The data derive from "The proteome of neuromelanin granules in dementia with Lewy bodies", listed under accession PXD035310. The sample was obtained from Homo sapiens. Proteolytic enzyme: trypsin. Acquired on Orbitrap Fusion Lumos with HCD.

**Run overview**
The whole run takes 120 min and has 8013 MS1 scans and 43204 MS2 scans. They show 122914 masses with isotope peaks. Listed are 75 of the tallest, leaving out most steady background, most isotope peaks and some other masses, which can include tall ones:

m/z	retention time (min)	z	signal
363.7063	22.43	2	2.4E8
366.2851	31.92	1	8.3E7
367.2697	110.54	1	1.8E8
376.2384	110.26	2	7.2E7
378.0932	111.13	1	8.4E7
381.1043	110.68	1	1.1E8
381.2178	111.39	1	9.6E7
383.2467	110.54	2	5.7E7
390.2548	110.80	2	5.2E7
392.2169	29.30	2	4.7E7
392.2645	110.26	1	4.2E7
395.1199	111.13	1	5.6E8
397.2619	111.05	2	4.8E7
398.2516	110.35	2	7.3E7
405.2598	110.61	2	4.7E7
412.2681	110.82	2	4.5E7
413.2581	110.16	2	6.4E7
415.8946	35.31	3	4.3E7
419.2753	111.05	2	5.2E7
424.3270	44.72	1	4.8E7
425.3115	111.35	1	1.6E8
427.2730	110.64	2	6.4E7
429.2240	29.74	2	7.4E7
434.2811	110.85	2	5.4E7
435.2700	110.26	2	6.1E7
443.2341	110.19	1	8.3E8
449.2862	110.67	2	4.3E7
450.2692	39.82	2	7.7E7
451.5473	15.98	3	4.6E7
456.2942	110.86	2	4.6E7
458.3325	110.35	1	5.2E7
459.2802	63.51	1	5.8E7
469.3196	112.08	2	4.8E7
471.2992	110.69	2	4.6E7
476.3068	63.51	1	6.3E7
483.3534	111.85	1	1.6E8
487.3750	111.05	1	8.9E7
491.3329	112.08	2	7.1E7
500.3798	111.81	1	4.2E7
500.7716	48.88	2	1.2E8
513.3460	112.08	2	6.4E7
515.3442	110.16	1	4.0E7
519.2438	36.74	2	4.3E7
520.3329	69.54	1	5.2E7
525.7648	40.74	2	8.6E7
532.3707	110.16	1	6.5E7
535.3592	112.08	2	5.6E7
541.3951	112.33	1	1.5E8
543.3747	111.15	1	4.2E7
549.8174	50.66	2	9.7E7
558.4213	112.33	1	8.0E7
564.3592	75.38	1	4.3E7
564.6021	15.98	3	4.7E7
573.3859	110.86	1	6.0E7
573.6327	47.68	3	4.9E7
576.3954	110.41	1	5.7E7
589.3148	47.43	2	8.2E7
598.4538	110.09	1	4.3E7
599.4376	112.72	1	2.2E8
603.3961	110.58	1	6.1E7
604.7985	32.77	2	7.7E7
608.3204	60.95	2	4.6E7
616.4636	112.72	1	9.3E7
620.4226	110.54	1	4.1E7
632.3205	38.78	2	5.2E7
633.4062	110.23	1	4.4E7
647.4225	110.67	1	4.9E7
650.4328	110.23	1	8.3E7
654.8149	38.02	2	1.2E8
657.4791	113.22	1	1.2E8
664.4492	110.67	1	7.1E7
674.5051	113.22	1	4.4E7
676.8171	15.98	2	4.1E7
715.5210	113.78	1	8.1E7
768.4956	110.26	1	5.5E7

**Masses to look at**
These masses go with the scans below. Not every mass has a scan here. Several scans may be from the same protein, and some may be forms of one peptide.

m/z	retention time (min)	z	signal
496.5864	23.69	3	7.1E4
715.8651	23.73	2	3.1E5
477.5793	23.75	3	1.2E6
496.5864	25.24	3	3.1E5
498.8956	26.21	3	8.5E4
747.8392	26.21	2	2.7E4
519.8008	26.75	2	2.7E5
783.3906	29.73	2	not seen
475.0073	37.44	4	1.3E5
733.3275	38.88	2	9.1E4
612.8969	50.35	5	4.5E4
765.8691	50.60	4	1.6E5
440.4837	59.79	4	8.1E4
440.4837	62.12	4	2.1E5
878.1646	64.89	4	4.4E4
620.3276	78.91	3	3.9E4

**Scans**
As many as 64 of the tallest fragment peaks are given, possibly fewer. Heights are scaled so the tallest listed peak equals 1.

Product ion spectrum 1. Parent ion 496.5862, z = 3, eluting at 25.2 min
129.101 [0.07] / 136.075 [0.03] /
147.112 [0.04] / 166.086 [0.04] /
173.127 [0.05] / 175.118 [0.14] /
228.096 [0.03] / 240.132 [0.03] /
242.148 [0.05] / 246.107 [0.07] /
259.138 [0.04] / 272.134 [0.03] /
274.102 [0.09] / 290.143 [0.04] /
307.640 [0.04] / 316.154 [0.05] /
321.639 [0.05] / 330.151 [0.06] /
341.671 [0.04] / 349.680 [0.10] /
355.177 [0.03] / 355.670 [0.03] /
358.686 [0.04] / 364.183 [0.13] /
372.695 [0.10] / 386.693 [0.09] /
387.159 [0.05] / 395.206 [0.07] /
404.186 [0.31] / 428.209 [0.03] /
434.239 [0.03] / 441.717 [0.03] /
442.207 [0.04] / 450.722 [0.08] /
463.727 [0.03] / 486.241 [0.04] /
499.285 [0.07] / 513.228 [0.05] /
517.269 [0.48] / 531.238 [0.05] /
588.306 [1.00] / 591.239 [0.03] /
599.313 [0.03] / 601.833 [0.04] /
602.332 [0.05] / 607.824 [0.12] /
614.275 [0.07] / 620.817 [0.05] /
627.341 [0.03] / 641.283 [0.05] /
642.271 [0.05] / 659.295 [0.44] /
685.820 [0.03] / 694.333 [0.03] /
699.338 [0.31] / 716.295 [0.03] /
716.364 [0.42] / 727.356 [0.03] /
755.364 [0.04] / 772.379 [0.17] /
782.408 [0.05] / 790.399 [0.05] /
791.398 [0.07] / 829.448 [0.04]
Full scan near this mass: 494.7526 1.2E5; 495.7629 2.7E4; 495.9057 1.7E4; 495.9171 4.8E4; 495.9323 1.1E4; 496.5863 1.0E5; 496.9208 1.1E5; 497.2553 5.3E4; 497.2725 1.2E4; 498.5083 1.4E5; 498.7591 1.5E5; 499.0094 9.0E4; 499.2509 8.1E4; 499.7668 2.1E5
Call: [+57.0215]-SEKEQLQALNDR
Match probability: 65%
Could also be: SE[+57.0215]KEQLQALNDR 5%; other 30%
Source protein: Neurofilament heavy polypeptide (NEFH, P12036), if the peptide is right
Peak labels, assuming the first: {"175.118": "y(1)+", "290.143": "y(2)+", "404.186": "y(3)+", "517.269": "y(4)+", "259.138": "y(4)++", "588.306": "y(5)+", "716.364": "y(6)+", "358.686": "y(6)++", "829.448": "y(7)+", "607.824": "y(10)++", "274.102": "b(2)+", "531.238": "b(4)+", "659.295": "b(5)+", "330.151": "b(5)++", "772.379": "b(6)+", "386.693": "b(6)++", "450.722": "b(7)++", "486.241": "b(8)++", "272.134": "y(2)-H2O+", "387.159": "y(3)-NH3+", "699.338": "y(6)-NH3+", "349.680": "y(6)-H2O++", "599.313": "y(10)-NH3++", "513.228": "b(4)-H2O+", "641.283": "b(5)-H2O+", "642.271": "b(5)-NH3+", "321.639": "b(5)-NH3++", "441.717": "b(7)-H2O++", "442.207": "b(7)-NH3++", "246.107": "a(2)+", "242.148": "int. QL", "499.285": "int. KEQL"}

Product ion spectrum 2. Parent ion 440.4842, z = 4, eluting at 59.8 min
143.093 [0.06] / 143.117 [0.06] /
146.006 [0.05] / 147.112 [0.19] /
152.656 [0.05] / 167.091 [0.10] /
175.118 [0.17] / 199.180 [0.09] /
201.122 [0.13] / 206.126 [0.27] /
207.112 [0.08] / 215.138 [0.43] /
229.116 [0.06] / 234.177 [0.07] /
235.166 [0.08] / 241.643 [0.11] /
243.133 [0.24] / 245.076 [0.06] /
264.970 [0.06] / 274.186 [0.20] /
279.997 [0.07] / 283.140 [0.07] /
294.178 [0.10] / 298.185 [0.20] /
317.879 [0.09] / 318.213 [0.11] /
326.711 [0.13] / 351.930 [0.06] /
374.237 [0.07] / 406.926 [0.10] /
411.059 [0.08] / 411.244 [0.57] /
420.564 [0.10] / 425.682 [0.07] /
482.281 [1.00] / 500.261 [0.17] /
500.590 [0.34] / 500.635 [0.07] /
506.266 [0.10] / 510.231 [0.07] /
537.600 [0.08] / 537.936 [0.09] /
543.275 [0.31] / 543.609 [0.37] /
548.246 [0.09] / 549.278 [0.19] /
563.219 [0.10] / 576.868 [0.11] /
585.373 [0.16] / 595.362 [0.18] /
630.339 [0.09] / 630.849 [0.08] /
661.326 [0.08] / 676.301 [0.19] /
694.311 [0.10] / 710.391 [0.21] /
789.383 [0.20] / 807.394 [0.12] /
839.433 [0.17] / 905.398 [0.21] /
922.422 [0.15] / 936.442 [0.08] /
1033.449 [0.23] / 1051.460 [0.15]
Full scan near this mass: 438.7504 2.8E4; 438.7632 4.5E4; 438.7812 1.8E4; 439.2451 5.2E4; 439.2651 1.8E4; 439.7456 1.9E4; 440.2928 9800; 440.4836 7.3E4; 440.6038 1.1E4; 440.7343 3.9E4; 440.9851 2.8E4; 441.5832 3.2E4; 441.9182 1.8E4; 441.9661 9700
Call: LEQEH[+57.0215]LLEDIAHVR
Match probability: 60%
Could also be: [+57.0215]-LEQEHLLEDIAHVR 10%; other 30%
Source protein: Neurofilament heavy polypeptide (NEFH, P12036), if the peptide is right
Peak labels, assuming the first: {"175.118": "y(1)+", "274.186": "y(2)+", "411.244": "y(3)+", "206.126": "y(3)++", "482.281": "y(4)+", "241.643": "y(4)++", "595.362": "y(5)+", "298.185": "y(5)++", "710.391": "y(6)+", "839.433": "y(7)+", "630.339": "y(10)++", "420.564": "y(10)+++", "506.266": "y(12)+++", "549.278": "y(13)+++", "243.133": "b(2)+", "694.311": "b(5)+", "807.394": "b(6)+", "676.301": "b(5)-H2O+", "789.383": "b(6)-H2O+", "215.138": "a(2)+", "201.122": "int. DI-CO", "229.116": "int. DI", "245.076": "int. ED"}

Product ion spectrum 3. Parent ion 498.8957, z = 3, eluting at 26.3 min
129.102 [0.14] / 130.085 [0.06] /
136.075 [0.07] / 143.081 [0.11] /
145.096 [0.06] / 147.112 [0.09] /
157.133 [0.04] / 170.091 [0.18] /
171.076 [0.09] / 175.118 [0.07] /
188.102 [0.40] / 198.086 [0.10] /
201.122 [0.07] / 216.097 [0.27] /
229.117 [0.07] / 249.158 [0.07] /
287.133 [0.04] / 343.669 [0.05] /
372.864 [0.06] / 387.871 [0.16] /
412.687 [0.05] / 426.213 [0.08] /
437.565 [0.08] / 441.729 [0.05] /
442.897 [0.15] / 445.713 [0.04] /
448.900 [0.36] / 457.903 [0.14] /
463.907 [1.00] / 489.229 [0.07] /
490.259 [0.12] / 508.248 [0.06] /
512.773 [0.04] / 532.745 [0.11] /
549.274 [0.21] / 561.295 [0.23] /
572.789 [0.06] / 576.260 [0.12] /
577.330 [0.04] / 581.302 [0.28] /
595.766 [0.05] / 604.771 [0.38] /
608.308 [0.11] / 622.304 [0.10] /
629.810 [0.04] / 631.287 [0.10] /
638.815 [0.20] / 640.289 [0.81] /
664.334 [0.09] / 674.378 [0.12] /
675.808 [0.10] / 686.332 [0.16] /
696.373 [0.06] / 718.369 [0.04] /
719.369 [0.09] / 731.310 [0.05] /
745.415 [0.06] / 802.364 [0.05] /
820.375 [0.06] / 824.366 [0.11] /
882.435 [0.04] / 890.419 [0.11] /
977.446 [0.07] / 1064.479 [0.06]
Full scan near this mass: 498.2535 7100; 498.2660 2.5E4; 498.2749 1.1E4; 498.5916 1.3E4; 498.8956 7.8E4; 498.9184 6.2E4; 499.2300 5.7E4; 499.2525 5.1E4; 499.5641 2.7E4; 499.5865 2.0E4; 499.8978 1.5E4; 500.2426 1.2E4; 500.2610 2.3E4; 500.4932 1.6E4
Call: [+57.0215]-SAAGSSSGFHSWTR
Match probability: 75%
Could also be: other 25%
Source protein: Neurofilament heavy polypeptide (NEFH, P12036), if the peptide is right
Peak labels: {"175.118": "y(1)+", "549.274": "y(4)+", "686.332": "y(5)+", "343.669": "y(5)++", "890.419": "y(7)+", "445.713": "y(7)++", "977.446": "y(8)+", "489.229": "y(8)++", "1064.479": "y(9)+", "532.745": "y(9)++", "576.260": "y(10)++", "604.771": "y(11)++", "640.289": "y(12)++", "675.808": "y(13)++", "216.097": "b(2)+", "287.133": "b(3)+", "595.766": "y(11)-H2O++", "631.287": "y(12)-H2O++", "198.086": "b(2)-H2O+", "188.102": "a(2)+"}

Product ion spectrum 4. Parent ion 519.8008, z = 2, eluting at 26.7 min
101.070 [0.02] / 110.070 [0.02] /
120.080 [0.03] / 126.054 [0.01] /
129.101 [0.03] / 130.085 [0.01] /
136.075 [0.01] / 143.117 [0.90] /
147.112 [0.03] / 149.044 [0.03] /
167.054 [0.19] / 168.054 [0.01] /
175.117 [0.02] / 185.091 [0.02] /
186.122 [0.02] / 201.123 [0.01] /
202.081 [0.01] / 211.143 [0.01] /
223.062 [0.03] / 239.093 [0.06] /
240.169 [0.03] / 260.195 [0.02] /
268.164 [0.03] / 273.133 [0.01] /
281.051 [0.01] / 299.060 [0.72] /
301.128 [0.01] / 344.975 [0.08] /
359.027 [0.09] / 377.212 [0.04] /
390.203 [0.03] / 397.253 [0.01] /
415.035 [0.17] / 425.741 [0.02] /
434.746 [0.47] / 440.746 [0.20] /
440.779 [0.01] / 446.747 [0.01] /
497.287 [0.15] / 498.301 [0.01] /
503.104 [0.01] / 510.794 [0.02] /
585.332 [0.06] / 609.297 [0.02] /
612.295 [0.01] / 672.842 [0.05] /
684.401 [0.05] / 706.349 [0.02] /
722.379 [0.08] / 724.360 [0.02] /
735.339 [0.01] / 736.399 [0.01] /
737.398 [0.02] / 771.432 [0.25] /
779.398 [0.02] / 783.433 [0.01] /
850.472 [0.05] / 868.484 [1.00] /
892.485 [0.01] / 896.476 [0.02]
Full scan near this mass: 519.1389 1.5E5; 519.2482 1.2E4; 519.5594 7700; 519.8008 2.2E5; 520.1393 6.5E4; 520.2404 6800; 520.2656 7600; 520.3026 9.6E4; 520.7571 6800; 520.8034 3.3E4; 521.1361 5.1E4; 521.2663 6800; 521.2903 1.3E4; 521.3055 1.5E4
Call: [+57.0215]-IPSVSTHIK
Match probability: 85%
Could also be: other 15%
Source protein: Neurofilament heavy polypeptide (NEFH, P12036)
Peak labels: {"147.112": "y(1)+", "260.195": "y(2)+", "397.253": "y(3)+", "498.301": "y(4)+", "585.332": "y(5)+", "684.401": "y(6)+", "771.432": "y(7)+", "868.484": "y(8)+", "434.746": "y(8)++", "268.164": "b(2)+", "779.398": "b(7)+", "390.203": "b(7)++", "892.485": "b(8)+", "446.747": "b(8)++", "129.101": "y(1)-H2O+", "130.085": "y(1)-NH3+", "377.212": "y(7)-H2O++", "850.472": "y(8)-H2O+", "425.741": "y(8)-H2O++", "143.117": "a(1)+", "240.169": "a(2)+", "510.794": "precursor-H2O++", "185.091": "int. PS", "609.297": "int. PSVSTH", "110.070": "Imm-H"}

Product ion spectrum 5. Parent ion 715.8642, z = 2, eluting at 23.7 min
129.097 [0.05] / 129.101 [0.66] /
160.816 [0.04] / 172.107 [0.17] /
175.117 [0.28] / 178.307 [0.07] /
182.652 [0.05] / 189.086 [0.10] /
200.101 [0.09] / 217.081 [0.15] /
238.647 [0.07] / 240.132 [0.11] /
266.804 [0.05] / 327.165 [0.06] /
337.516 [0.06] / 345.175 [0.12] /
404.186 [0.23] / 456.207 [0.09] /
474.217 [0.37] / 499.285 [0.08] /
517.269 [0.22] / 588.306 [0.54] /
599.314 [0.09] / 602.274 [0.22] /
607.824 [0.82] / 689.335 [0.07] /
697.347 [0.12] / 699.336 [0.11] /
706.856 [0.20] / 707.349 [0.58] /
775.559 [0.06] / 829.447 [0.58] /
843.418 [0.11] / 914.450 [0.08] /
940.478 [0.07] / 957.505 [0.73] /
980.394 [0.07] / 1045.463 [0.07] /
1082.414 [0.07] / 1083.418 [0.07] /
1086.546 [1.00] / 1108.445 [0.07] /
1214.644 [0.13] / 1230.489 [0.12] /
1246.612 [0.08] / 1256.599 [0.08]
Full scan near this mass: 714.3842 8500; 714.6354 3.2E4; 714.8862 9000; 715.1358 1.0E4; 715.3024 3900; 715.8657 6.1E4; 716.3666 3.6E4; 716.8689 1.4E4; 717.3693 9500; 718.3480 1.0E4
Call: SEKEQLQALNDR
Match probability: 99%
Could also be: none
Source protein: Neurofilament heavy polypeptide (NEFH, P12036)
Peak labels: {"175.117": "y(1)+", "404.186": "y(3)+", "517.269": "y(4)+", "588.306": "y(5)+", "829.447": "y(7)+", "957.505": "y(8)+", "1086.546": "y(9)+", "1214.644": "y(10)+", "607.824": "y(10)++", "217.081": "b(2)+", "345.175": "b(3)+", "474.217": "b(4)+", "602.274": "b(5)+", "843.418": "b(7)+", "914.450": "b(8)+", "1256.599": "b(11)+", "699.336": "y(6)-NH3+", "940.478": "y(8)-NH3+", "599.314": "y(10)-NH3++", "327.165": "b(3)-H2O+", "456.207": "b(4)-H2O+", "697.347": "b(6)-H2O+", "189.086": "a(2)+", "706.856": "precursor-H2O++", "707.349": "precursor-NH3++", "172.107": "int. QA-CO", "200.101": "int. QA", "499.285": "int. KEQL"}

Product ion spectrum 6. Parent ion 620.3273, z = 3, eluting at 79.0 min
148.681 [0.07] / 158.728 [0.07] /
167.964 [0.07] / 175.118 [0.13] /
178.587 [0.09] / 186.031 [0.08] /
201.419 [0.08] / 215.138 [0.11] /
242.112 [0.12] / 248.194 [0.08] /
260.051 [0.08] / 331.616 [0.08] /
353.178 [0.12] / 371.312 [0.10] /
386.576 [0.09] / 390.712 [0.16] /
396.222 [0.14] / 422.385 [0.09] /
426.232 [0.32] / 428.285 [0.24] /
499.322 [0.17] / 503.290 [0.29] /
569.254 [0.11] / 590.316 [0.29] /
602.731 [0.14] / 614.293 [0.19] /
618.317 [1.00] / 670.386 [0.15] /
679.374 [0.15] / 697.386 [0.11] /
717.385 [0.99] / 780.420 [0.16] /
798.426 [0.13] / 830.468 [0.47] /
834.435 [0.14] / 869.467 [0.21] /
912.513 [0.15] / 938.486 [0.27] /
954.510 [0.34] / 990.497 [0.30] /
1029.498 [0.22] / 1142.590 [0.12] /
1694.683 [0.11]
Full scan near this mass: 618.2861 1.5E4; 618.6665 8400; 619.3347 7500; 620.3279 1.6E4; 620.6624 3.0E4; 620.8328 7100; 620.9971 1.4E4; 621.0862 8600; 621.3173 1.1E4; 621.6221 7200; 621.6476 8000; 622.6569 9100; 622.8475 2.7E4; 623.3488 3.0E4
Call: GQ[-17.0265]KVTSLTAC[+57.0215]LVDQSLR
Match probability: 70%
Could also be: other 30%
Source protein: Thy-1 membrane glycoprotein (THY1, P04216), if the peptide is right
Peak labels: {"175.118": "y(1)+", "503.290": "y(4)+", "618.317": "y(5)+", "717.385": "y(6)+", "830.468": "y(7)+", "990.497": "y(8)+", "396.222": "b(4)+", "697.386": "b(7)+", "798.426": "b(8)+", "869.467": "b(9)+", "1029.498": "b(10)+", "1142.590": "b(11)+", "679.374": "b(7)-H2O+", "780.420": "b(8)-H2O+", "390.712": "b(8)-H2O++", "426.232": "b(9)-H2O++", "215.138": "int. LT"}

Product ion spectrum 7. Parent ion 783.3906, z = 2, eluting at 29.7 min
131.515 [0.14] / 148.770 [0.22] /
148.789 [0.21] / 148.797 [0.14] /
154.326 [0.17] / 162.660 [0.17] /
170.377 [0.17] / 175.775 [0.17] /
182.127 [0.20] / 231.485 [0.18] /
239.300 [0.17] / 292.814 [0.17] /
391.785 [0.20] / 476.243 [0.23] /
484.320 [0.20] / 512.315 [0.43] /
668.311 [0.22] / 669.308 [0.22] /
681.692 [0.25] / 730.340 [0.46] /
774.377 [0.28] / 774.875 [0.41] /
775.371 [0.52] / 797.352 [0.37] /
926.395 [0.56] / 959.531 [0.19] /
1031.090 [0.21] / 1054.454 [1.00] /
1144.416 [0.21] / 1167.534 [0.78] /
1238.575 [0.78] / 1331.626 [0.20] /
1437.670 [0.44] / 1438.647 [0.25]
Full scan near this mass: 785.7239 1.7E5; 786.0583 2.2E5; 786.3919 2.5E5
Call: KAQALQEEC[+57.0215]GYLR
Match probability: 99%
Could also be: none
Source protein: Neurofilament heavy polypeptide (NEFH, P12036)
Peak labels: {"668.311": "y(5)+", "797.352": "y(6)+", "926.395": "y(7)+", "1054.454": "y(8)+", "1167.534": "y(9)+", "1238.575": "y(10)+", "1437.670": "y(12)+", "512.315": "b(5)+", "182.127": "b(2)-H2O+", "484.320": "a(5)+", "774.377": "precursor-H2O++", "774.875": "precursor-NH3++", "775.371": "precursor-NH3++ M+1"}

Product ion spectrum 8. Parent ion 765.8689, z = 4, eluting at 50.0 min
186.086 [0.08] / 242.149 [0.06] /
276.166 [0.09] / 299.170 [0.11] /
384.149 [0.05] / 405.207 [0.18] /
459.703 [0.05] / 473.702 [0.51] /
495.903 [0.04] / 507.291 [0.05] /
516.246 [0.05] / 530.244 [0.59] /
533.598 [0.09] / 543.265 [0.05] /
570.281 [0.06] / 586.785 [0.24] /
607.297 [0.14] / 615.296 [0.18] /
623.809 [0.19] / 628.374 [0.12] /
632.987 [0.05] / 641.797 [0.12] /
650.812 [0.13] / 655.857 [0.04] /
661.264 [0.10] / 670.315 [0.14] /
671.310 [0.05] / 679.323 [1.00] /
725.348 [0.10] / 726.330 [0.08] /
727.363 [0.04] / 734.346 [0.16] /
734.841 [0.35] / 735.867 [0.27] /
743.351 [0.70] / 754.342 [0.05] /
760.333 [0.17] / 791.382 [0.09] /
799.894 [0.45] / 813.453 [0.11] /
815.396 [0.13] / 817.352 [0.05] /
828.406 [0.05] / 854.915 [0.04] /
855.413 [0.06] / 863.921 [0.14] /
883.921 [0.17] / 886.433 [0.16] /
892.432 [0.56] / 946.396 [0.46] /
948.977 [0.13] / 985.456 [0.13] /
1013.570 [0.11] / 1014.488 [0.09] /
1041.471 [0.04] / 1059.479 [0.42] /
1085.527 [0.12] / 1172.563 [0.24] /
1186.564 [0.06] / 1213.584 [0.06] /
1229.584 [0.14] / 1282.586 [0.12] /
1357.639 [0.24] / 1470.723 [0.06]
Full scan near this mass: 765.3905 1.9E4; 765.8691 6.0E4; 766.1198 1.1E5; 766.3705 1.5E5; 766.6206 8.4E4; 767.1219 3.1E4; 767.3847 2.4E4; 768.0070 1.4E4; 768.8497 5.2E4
Call: no peptide assigned

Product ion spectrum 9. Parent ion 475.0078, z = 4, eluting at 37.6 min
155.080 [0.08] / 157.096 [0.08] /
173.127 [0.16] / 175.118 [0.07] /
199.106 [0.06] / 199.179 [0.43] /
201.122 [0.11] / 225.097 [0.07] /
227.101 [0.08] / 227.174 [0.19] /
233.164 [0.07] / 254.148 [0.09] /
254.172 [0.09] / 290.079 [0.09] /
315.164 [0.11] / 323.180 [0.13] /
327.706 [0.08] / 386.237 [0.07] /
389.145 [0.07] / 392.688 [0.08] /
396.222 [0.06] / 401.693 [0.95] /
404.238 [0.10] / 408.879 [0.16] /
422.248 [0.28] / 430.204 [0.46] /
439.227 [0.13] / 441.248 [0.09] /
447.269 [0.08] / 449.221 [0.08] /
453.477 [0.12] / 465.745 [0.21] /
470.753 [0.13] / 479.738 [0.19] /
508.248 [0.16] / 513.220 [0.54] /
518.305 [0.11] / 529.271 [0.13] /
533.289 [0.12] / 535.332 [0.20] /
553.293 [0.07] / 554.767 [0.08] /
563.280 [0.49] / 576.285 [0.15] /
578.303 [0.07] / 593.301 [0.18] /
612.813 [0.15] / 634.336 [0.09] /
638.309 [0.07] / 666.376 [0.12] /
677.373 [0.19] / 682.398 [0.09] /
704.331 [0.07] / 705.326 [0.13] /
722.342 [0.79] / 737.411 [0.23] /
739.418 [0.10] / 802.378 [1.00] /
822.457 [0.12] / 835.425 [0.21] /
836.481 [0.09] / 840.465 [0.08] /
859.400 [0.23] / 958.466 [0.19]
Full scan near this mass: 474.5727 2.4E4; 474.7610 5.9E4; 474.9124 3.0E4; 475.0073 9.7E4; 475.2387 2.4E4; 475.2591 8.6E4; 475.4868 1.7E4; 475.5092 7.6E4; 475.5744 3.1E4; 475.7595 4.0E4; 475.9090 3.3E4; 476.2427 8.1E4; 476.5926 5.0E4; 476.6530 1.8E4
Call: KH[+57.0215]VLFGTVGVPEHTYR
Match probability: 40%
Could also be: [+57.0215]-KHVLFGTVGVPEHTYR 20%; K[+57.0215]HVLFGTVGVPEHTYR 15%; other 25%
Source protein: Thy-1 membrane glycoprotein (THY1, P04216), if the peptide is right
Peak labels, assuming the first: {"175.118": "y(1)+", "439.227": "y(3)+", "576.285": "y(4)+", "705.326": "y(5)+", "802.378": "y(6)+", "401.693": "y(6)++", "958.466": "y(8)+", "479.738": "y(8)++", "529.271": "y(9)++", "323.180": "b(2)+", "422.248": "b(3)+", "535.332": "b(4)+", "682.398": "b(5)+", "739.418": "b(6)+", "840.465": "b(7)+", "441.248": "b(12)+++", "392.688": "y(6)-H2O++", "404.238": "b(3)-H2O+", "518.305": "b(4)-NH3+", "822.457": "b(7)-H2O+", "470.753": "precursor-NH3++++", "254.148": "int. GVP", "315.164": "int. GTVG"}

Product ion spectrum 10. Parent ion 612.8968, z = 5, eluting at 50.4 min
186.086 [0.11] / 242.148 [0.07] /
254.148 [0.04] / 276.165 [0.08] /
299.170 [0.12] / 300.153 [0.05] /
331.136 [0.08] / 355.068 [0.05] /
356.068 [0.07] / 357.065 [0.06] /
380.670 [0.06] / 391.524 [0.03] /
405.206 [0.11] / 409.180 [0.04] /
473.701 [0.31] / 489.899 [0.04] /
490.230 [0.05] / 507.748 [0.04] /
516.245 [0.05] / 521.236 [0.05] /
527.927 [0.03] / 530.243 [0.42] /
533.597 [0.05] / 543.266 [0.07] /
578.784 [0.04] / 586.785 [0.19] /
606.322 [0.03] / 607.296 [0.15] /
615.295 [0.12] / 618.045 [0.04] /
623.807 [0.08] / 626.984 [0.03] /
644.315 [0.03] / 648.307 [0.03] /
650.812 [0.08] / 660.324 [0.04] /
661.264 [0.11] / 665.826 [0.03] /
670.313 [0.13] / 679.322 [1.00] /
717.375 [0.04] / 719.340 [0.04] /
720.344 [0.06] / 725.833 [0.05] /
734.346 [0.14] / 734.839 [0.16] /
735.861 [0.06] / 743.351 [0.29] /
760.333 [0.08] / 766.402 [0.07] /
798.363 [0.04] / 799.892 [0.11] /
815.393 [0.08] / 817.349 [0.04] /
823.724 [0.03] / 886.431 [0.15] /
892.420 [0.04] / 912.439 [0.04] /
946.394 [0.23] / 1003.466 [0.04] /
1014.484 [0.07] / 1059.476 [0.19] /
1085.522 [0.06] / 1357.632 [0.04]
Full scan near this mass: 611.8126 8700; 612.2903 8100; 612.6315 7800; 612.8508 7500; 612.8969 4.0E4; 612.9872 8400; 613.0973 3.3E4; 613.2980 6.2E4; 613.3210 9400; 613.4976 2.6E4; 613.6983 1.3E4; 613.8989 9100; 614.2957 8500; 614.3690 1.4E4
Call: unassigned

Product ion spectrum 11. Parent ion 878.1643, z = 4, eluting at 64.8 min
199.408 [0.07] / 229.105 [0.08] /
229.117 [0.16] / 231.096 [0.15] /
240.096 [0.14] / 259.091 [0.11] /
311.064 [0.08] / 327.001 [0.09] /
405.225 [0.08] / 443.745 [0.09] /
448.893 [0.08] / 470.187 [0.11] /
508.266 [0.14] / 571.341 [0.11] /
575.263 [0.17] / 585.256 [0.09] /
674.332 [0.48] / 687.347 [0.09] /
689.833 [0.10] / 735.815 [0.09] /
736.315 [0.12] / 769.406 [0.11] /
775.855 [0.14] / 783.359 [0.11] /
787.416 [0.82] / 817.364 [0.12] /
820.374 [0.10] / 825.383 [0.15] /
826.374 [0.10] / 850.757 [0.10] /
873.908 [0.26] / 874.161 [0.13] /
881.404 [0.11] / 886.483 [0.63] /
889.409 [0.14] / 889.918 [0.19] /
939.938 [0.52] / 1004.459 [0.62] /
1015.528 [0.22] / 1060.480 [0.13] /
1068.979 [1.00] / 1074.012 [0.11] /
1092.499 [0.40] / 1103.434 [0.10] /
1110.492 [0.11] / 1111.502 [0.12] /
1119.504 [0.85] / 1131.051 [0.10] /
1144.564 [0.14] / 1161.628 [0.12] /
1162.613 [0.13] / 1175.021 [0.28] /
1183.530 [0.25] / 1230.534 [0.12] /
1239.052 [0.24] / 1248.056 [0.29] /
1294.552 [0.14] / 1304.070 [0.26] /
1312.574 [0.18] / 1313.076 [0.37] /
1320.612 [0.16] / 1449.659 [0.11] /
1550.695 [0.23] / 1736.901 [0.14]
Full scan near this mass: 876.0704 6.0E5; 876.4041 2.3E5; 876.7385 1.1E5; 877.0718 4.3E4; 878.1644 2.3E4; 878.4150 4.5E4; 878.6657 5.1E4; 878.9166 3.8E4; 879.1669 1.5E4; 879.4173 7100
Call: SEKETVIVEEQTEETQVTEEVTEEEEKEAK
Match probability: 99%
Could also be: none
Source protein: Neurofilament heavy polypeptide (NEFH, P12036)
Peak labels: {"1092.499": "y(9)+", "1320.612": "y(11)+", "1449.659": "y(12)+", "1550.695": "y(13)+", "775.855": "y(13)++", "825.383": "y(14)++", "889.409": "y(15)++", "939.938": "y(16)++", "1004.459": "y(17)++", "1068.979": "y(18)++", "1119.504": "y(19)++", "1183.530": "y(20)++", "1248.056": "y(21)++", "1312.574": "y(22)++", "575.263": "b(5)+", "674.332": "b(6)+", "787.416": "b(7)+", "886.483": "b(8)+", "443.745": "b(8)++", "1015.528": "b(9)+", "508.266": "b(9)++", "1144.564": "b(10)+", "1110.492": "y(19)-H2O++", "1175.021": "y(20)-NH3++", "1239.052": "y(21)-H2O++", "1304.070": "y(22)-NH3++", "769.406": "b(7)-H2O+", "873.908": "precursor-NH3++++", "229.117": "int. VE", "231.096": "int. ET", "259.091": "int. EE", "874.161": "precursor-NH3++++ M+1", "889.918": "y(15)++ M+1", "1313.076": "y(22)++ M+1"}

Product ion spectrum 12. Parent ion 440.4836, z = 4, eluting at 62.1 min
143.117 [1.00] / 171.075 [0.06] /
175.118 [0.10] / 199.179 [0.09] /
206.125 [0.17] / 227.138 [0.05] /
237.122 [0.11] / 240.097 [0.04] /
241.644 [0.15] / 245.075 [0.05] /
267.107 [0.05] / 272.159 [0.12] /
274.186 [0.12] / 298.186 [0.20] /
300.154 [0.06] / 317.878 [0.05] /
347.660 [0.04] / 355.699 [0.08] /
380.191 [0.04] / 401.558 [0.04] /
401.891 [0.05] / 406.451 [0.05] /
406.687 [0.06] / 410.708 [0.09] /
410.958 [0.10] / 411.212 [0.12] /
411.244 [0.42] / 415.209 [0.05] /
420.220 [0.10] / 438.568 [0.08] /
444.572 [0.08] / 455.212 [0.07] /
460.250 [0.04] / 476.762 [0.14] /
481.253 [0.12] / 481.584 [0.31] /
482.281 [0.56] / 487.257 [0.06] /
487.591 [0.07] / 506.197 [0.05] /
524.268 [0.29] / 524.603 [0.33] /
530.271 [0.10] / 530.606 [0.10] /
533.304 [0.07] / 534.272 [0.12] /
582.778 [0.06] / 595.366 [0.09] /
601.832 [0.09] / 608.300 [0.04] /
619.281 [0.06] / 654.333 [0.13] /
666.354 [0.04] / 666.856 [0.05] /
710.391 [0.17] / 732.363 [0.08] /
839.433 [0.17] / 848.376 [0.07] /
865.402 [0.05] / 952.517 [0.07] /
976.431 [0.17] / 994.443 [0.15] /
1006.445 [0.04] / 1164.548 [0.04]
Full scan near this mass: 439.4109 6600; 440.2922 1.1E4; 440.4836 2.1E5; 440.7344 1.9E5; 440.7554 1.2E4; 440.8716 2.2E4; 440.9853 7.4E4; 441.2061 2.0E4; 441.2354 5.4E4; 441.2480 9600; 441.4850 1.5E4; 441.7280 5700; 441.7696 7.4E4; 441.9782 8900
Call: [+57.0215]-LEQEHLLEDIAHVR
Match probability: 75%
Could also be: LE[+57.0215]QEHLLEDIAHVR 10%; other 15%
Source protein: Neurofilament heavy polypeptide (NEFH, P12036)
Peak labels, assuming the first: {"175.118": "y(1)+", "274.186": "y(2)+", "411.244": "y(3)+", "206.125": "y(3)++", "482.281": "y(4)+", "241.644": "y(4)++", "595.366": "y(5)+", "298.186": "y(5)++", "710.391": "y(6)+", "355.699": "y(6)++", "839.433": "y(7)+", "420.220": "y(7)++", "952.517": "y(8)+", "476.762": "y(8)++", "533.304": "y(9)++", "601.832": "y(10)++", "401.558": "y(10)+++", "666.354": "y(11)++", "444.572": "y(11)+++", "487.257": "y(12)+++", "530.271": "y(13)+++", "300.154": "b(2)+", "347.660": "b(5)++", "1164.548": "b(9)+", "582.778": "b(9)++", "411.212": "y(7)-H2O++", "143.117": "a(1)+", "272.159": "a(2)+", "245.075": "int. ED", "267.107": "int. EH", "380.191": "int. EHL", "401.891": "y(10)+++ M+1", "487.591": "y(12)+++ M+1", "530.606": "y(13)+++ M+1", "666.856": "y(11)++ M+1"}

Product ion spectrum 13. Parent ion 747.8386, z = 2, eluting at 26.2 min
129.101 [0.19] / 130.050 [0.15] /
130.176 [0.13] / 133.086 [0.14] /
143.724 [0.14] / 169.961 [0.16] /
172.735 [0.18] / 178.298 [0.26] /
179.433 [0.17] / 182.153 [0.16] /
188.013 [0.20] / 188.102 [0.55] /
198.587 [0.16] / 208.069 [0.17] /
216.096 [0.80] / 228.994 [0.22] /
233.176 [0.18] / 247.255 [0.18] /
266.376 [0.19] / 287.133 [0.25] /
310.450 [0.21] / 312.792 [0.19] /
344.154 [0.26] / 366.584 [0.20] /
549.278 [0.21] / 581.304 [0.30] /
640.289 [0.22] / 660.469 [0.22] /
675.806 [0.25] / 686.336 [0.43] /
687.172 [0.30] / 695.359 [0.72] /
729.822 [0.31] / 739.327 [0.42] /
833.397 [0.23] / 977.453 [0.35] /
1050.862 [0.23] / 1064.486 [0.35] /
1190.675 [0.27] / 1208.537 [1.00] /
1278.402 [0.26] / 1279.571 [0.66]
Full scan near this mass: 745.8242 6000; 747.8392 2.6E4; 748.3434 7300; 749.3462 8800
Call: [+57.0215]-SAAGSSSGFHSWTR
Match probability: 75%
Could also be: other 25%
Source protein: Neurofilament heavy polypeptide (NEFH, P12036), if the peptide is right
Peak labels: {"549.278": "y(4)+", "686.336": "y(5)+", "833.397": "y(6)+", "977.453": "y(8)+", "1064.486": "y(9)+", "1208.537": "y(11)+", "1279.571": "y(12)+", "640.289": "y(12)++", "675.806": "y(13)++", "216.096": "b(2)+", "287.133": "b(3)+", "344.154": "b(4)+", "188.102": "a(2)+", "739.327": "precursor-NH3++"}

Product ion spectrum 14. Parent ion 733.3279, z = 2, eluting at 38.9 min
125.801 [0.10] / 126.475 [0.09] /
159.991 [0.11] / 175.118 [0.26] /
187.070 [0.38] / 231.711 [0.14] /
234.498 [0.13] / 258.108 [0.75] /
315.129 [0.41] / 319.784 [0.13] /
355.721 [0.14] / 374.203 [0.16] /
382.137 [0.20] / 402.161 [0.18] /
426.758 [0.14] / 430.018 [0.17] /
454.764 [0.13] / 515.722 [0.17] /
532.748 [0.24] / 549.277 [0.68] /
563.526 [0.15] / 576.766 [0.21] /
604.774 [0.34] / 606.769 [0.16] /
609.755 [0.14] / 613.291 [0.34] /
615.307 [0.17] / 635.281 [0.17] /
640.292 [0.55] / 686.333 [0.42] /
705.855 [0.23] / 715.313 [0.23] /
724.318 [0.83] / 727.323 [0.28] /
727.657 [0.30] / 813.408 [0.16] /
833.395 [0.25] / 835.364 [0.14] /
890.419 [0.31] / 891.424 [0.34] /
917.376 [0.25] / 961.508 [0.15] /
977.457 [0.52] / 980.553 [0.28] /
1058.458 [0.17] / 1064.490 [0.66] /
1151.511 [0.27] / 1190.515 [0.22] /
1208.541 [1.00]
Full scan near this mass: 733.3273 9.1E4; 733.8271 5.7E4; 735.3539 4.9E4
Call: [+27.9949]-SAAGSSSGFHSWTR
Match probability: 85%
Could also be: other 15%
Source protein: Neurofilament heavy polypeptide (NEFH, P12036)
Peak labels: {"175.118": "y(1)+", "549.277": "y(4)+", "686.333": "y(5)+", "833.395": "y(6)+", "890.419": "y(7)+", "977.457": "y(8)+", "1064.490": "y(9)+", "532.748": "y(9)++", "1151.511": "y(10)+", "1208.541": "y(11)+", "604.774": "y(11)++", "640.292": "y(12)++", "187.070": "b(2)+", "258.108": "b(3)+", "315.129": "b(4)+", "402.161": "b(5)+", "917.376": "b(10)+", "1190.515": "y(11)-H2O+", "724.318": "precursor-H2O++", "891.424": "y(7)+ M+1"}

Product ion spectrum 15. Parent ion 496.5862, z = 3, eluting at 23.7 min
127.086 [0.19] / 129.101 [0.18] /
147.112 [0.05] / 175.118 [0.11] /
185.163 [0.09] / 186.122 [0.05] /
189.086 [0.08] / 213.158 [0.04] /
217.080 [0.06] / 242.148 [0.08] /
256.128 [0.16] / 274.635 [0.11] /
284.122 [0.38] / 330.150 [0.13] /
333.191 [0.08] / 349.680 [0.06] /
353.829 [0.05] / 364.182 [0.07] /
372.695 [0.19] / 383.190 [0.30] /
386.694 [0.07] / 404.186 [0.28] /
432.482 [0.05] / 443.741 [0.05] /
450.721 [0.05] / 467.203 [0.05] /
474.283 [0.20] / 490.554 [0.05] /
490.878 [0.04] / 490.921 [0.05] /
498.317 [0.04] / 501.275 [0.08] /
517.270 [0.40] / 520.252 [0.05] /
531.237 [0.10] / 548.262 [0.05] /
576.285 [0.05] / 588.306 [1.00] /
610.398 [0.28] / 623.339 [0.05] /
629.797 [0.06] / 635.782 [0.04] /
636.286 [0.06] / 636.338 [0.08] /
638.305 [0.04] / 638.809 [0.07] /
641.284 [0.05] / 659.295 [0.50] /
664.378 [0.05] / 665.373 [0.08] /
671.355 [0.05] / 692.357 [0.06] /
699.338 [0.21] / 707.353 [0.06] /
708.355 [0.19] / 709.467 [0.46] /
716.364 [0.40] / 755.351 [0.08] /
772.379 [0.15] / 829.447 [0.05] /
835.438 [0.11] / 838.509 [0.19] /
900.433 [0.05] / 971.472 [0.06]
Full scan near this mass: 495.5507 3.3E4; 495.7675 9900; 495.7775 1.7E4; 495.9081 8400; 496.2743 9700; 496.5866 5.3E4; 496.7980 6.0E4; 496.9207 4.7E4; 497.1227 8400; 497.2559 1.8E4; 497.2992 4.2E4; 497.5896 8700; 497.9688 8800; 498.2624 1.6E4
Call: SEK[+57.0215]EQLQALNDR
Match probability: 40%
Could also be: SEKE[+57.0215]QLQALNDR 30%; other 30%
Source protein: Neurofilament heavy polypeptide (NEFH, P12036), if the peptide is right
Peak labels, assuming the first: {"175.118": "y(1)+", "404.186": "y(3)+", "517.270": "y(4)+", "588.306": "y(5)+", "716.364": "y(6)+", "829.447": "y(7)+", "636.338": "y(10)++", "217.080": "b(2)+", "531.237": "b(4)+", "659.295": "b(5)+", "330.150": "b(5)++", "772.379": "b(6)+", "386.694": "b(6)++", "900.433": "b(7)+", "450.721": "b(7)++", "971.472": "b(8)+", "699.338": "y(6)-NH3+", "349.680": "y(6)-H2O++", "641.284": "b(5)-H2O+", "755.351": "b(6)-NH3+", "189.086": "a(2)+", "242.148": "int. QL"}

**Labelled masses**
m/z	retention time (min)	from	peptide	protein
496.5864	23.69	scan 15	SEK[+57.0215]EQLQALNDR (only a guess)	NEFH, if the peptide is right
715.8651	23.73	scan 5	SEKEQLQALNDR	NEFH
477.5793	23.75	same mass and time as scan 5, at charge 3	SEKEQLQALNDR	NEFH
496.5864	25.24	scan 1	[+57.0215]-SEKEQLQALNDR (uncertain)	NEFH, if the peptide is right
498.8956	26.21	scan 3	[+57.0215]-SAAGSSSGFHSWTR (uncertain)	NEFH, if the peptide is right
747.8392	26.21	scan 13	[+57.0215]-SAAGSSSGFHSWTR (uncertain)	NEFH, if the peptide is right
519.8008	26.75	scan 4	[+57.0215]-IPSVSTHIK	NEFH
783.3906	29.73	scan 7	KAQALQEEC[+57.0215]GYLR	NEFH
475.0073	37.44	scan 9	KH[+57.0215]VLFGTVGVPEHTYR (only a guess)	THY1, if the peptide is right
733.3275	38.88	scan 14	[+27.9949]-SAAGSSSGFHSWTR	NEFH
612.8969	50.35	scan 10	no label	-
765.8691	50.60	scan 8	no label	-
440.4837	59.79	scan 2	LEQEH[+57.0215]LLEDIAHVR (uncertain)	NEFH, if the peptide is right
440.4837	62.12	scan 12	[+57.0215]-LEQEHLLEDIAHVR (site uncertain)	NEFH
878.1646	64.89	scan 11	SEKETVIVEEQTEETQVTEEVTEEEEKEAK	NEFH
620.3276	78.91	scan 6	GQ[-17.0265]KVTSLTAC[+57.0215]LVDQSLR (uncertain)	THY1, if the peptide is right

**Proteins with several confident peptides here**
- Scans 4, 5, 7, 11, 12 and 14: 6 peptides of Neurofilament heavy polypeptide (NEFH, P12036). These scans cover residues 39-52, 96-107, 169-182, 219-231, 429-437 and 450-479 of its 1020 residues. Scans 1, 2, 3, 13 and 15 may belong here too.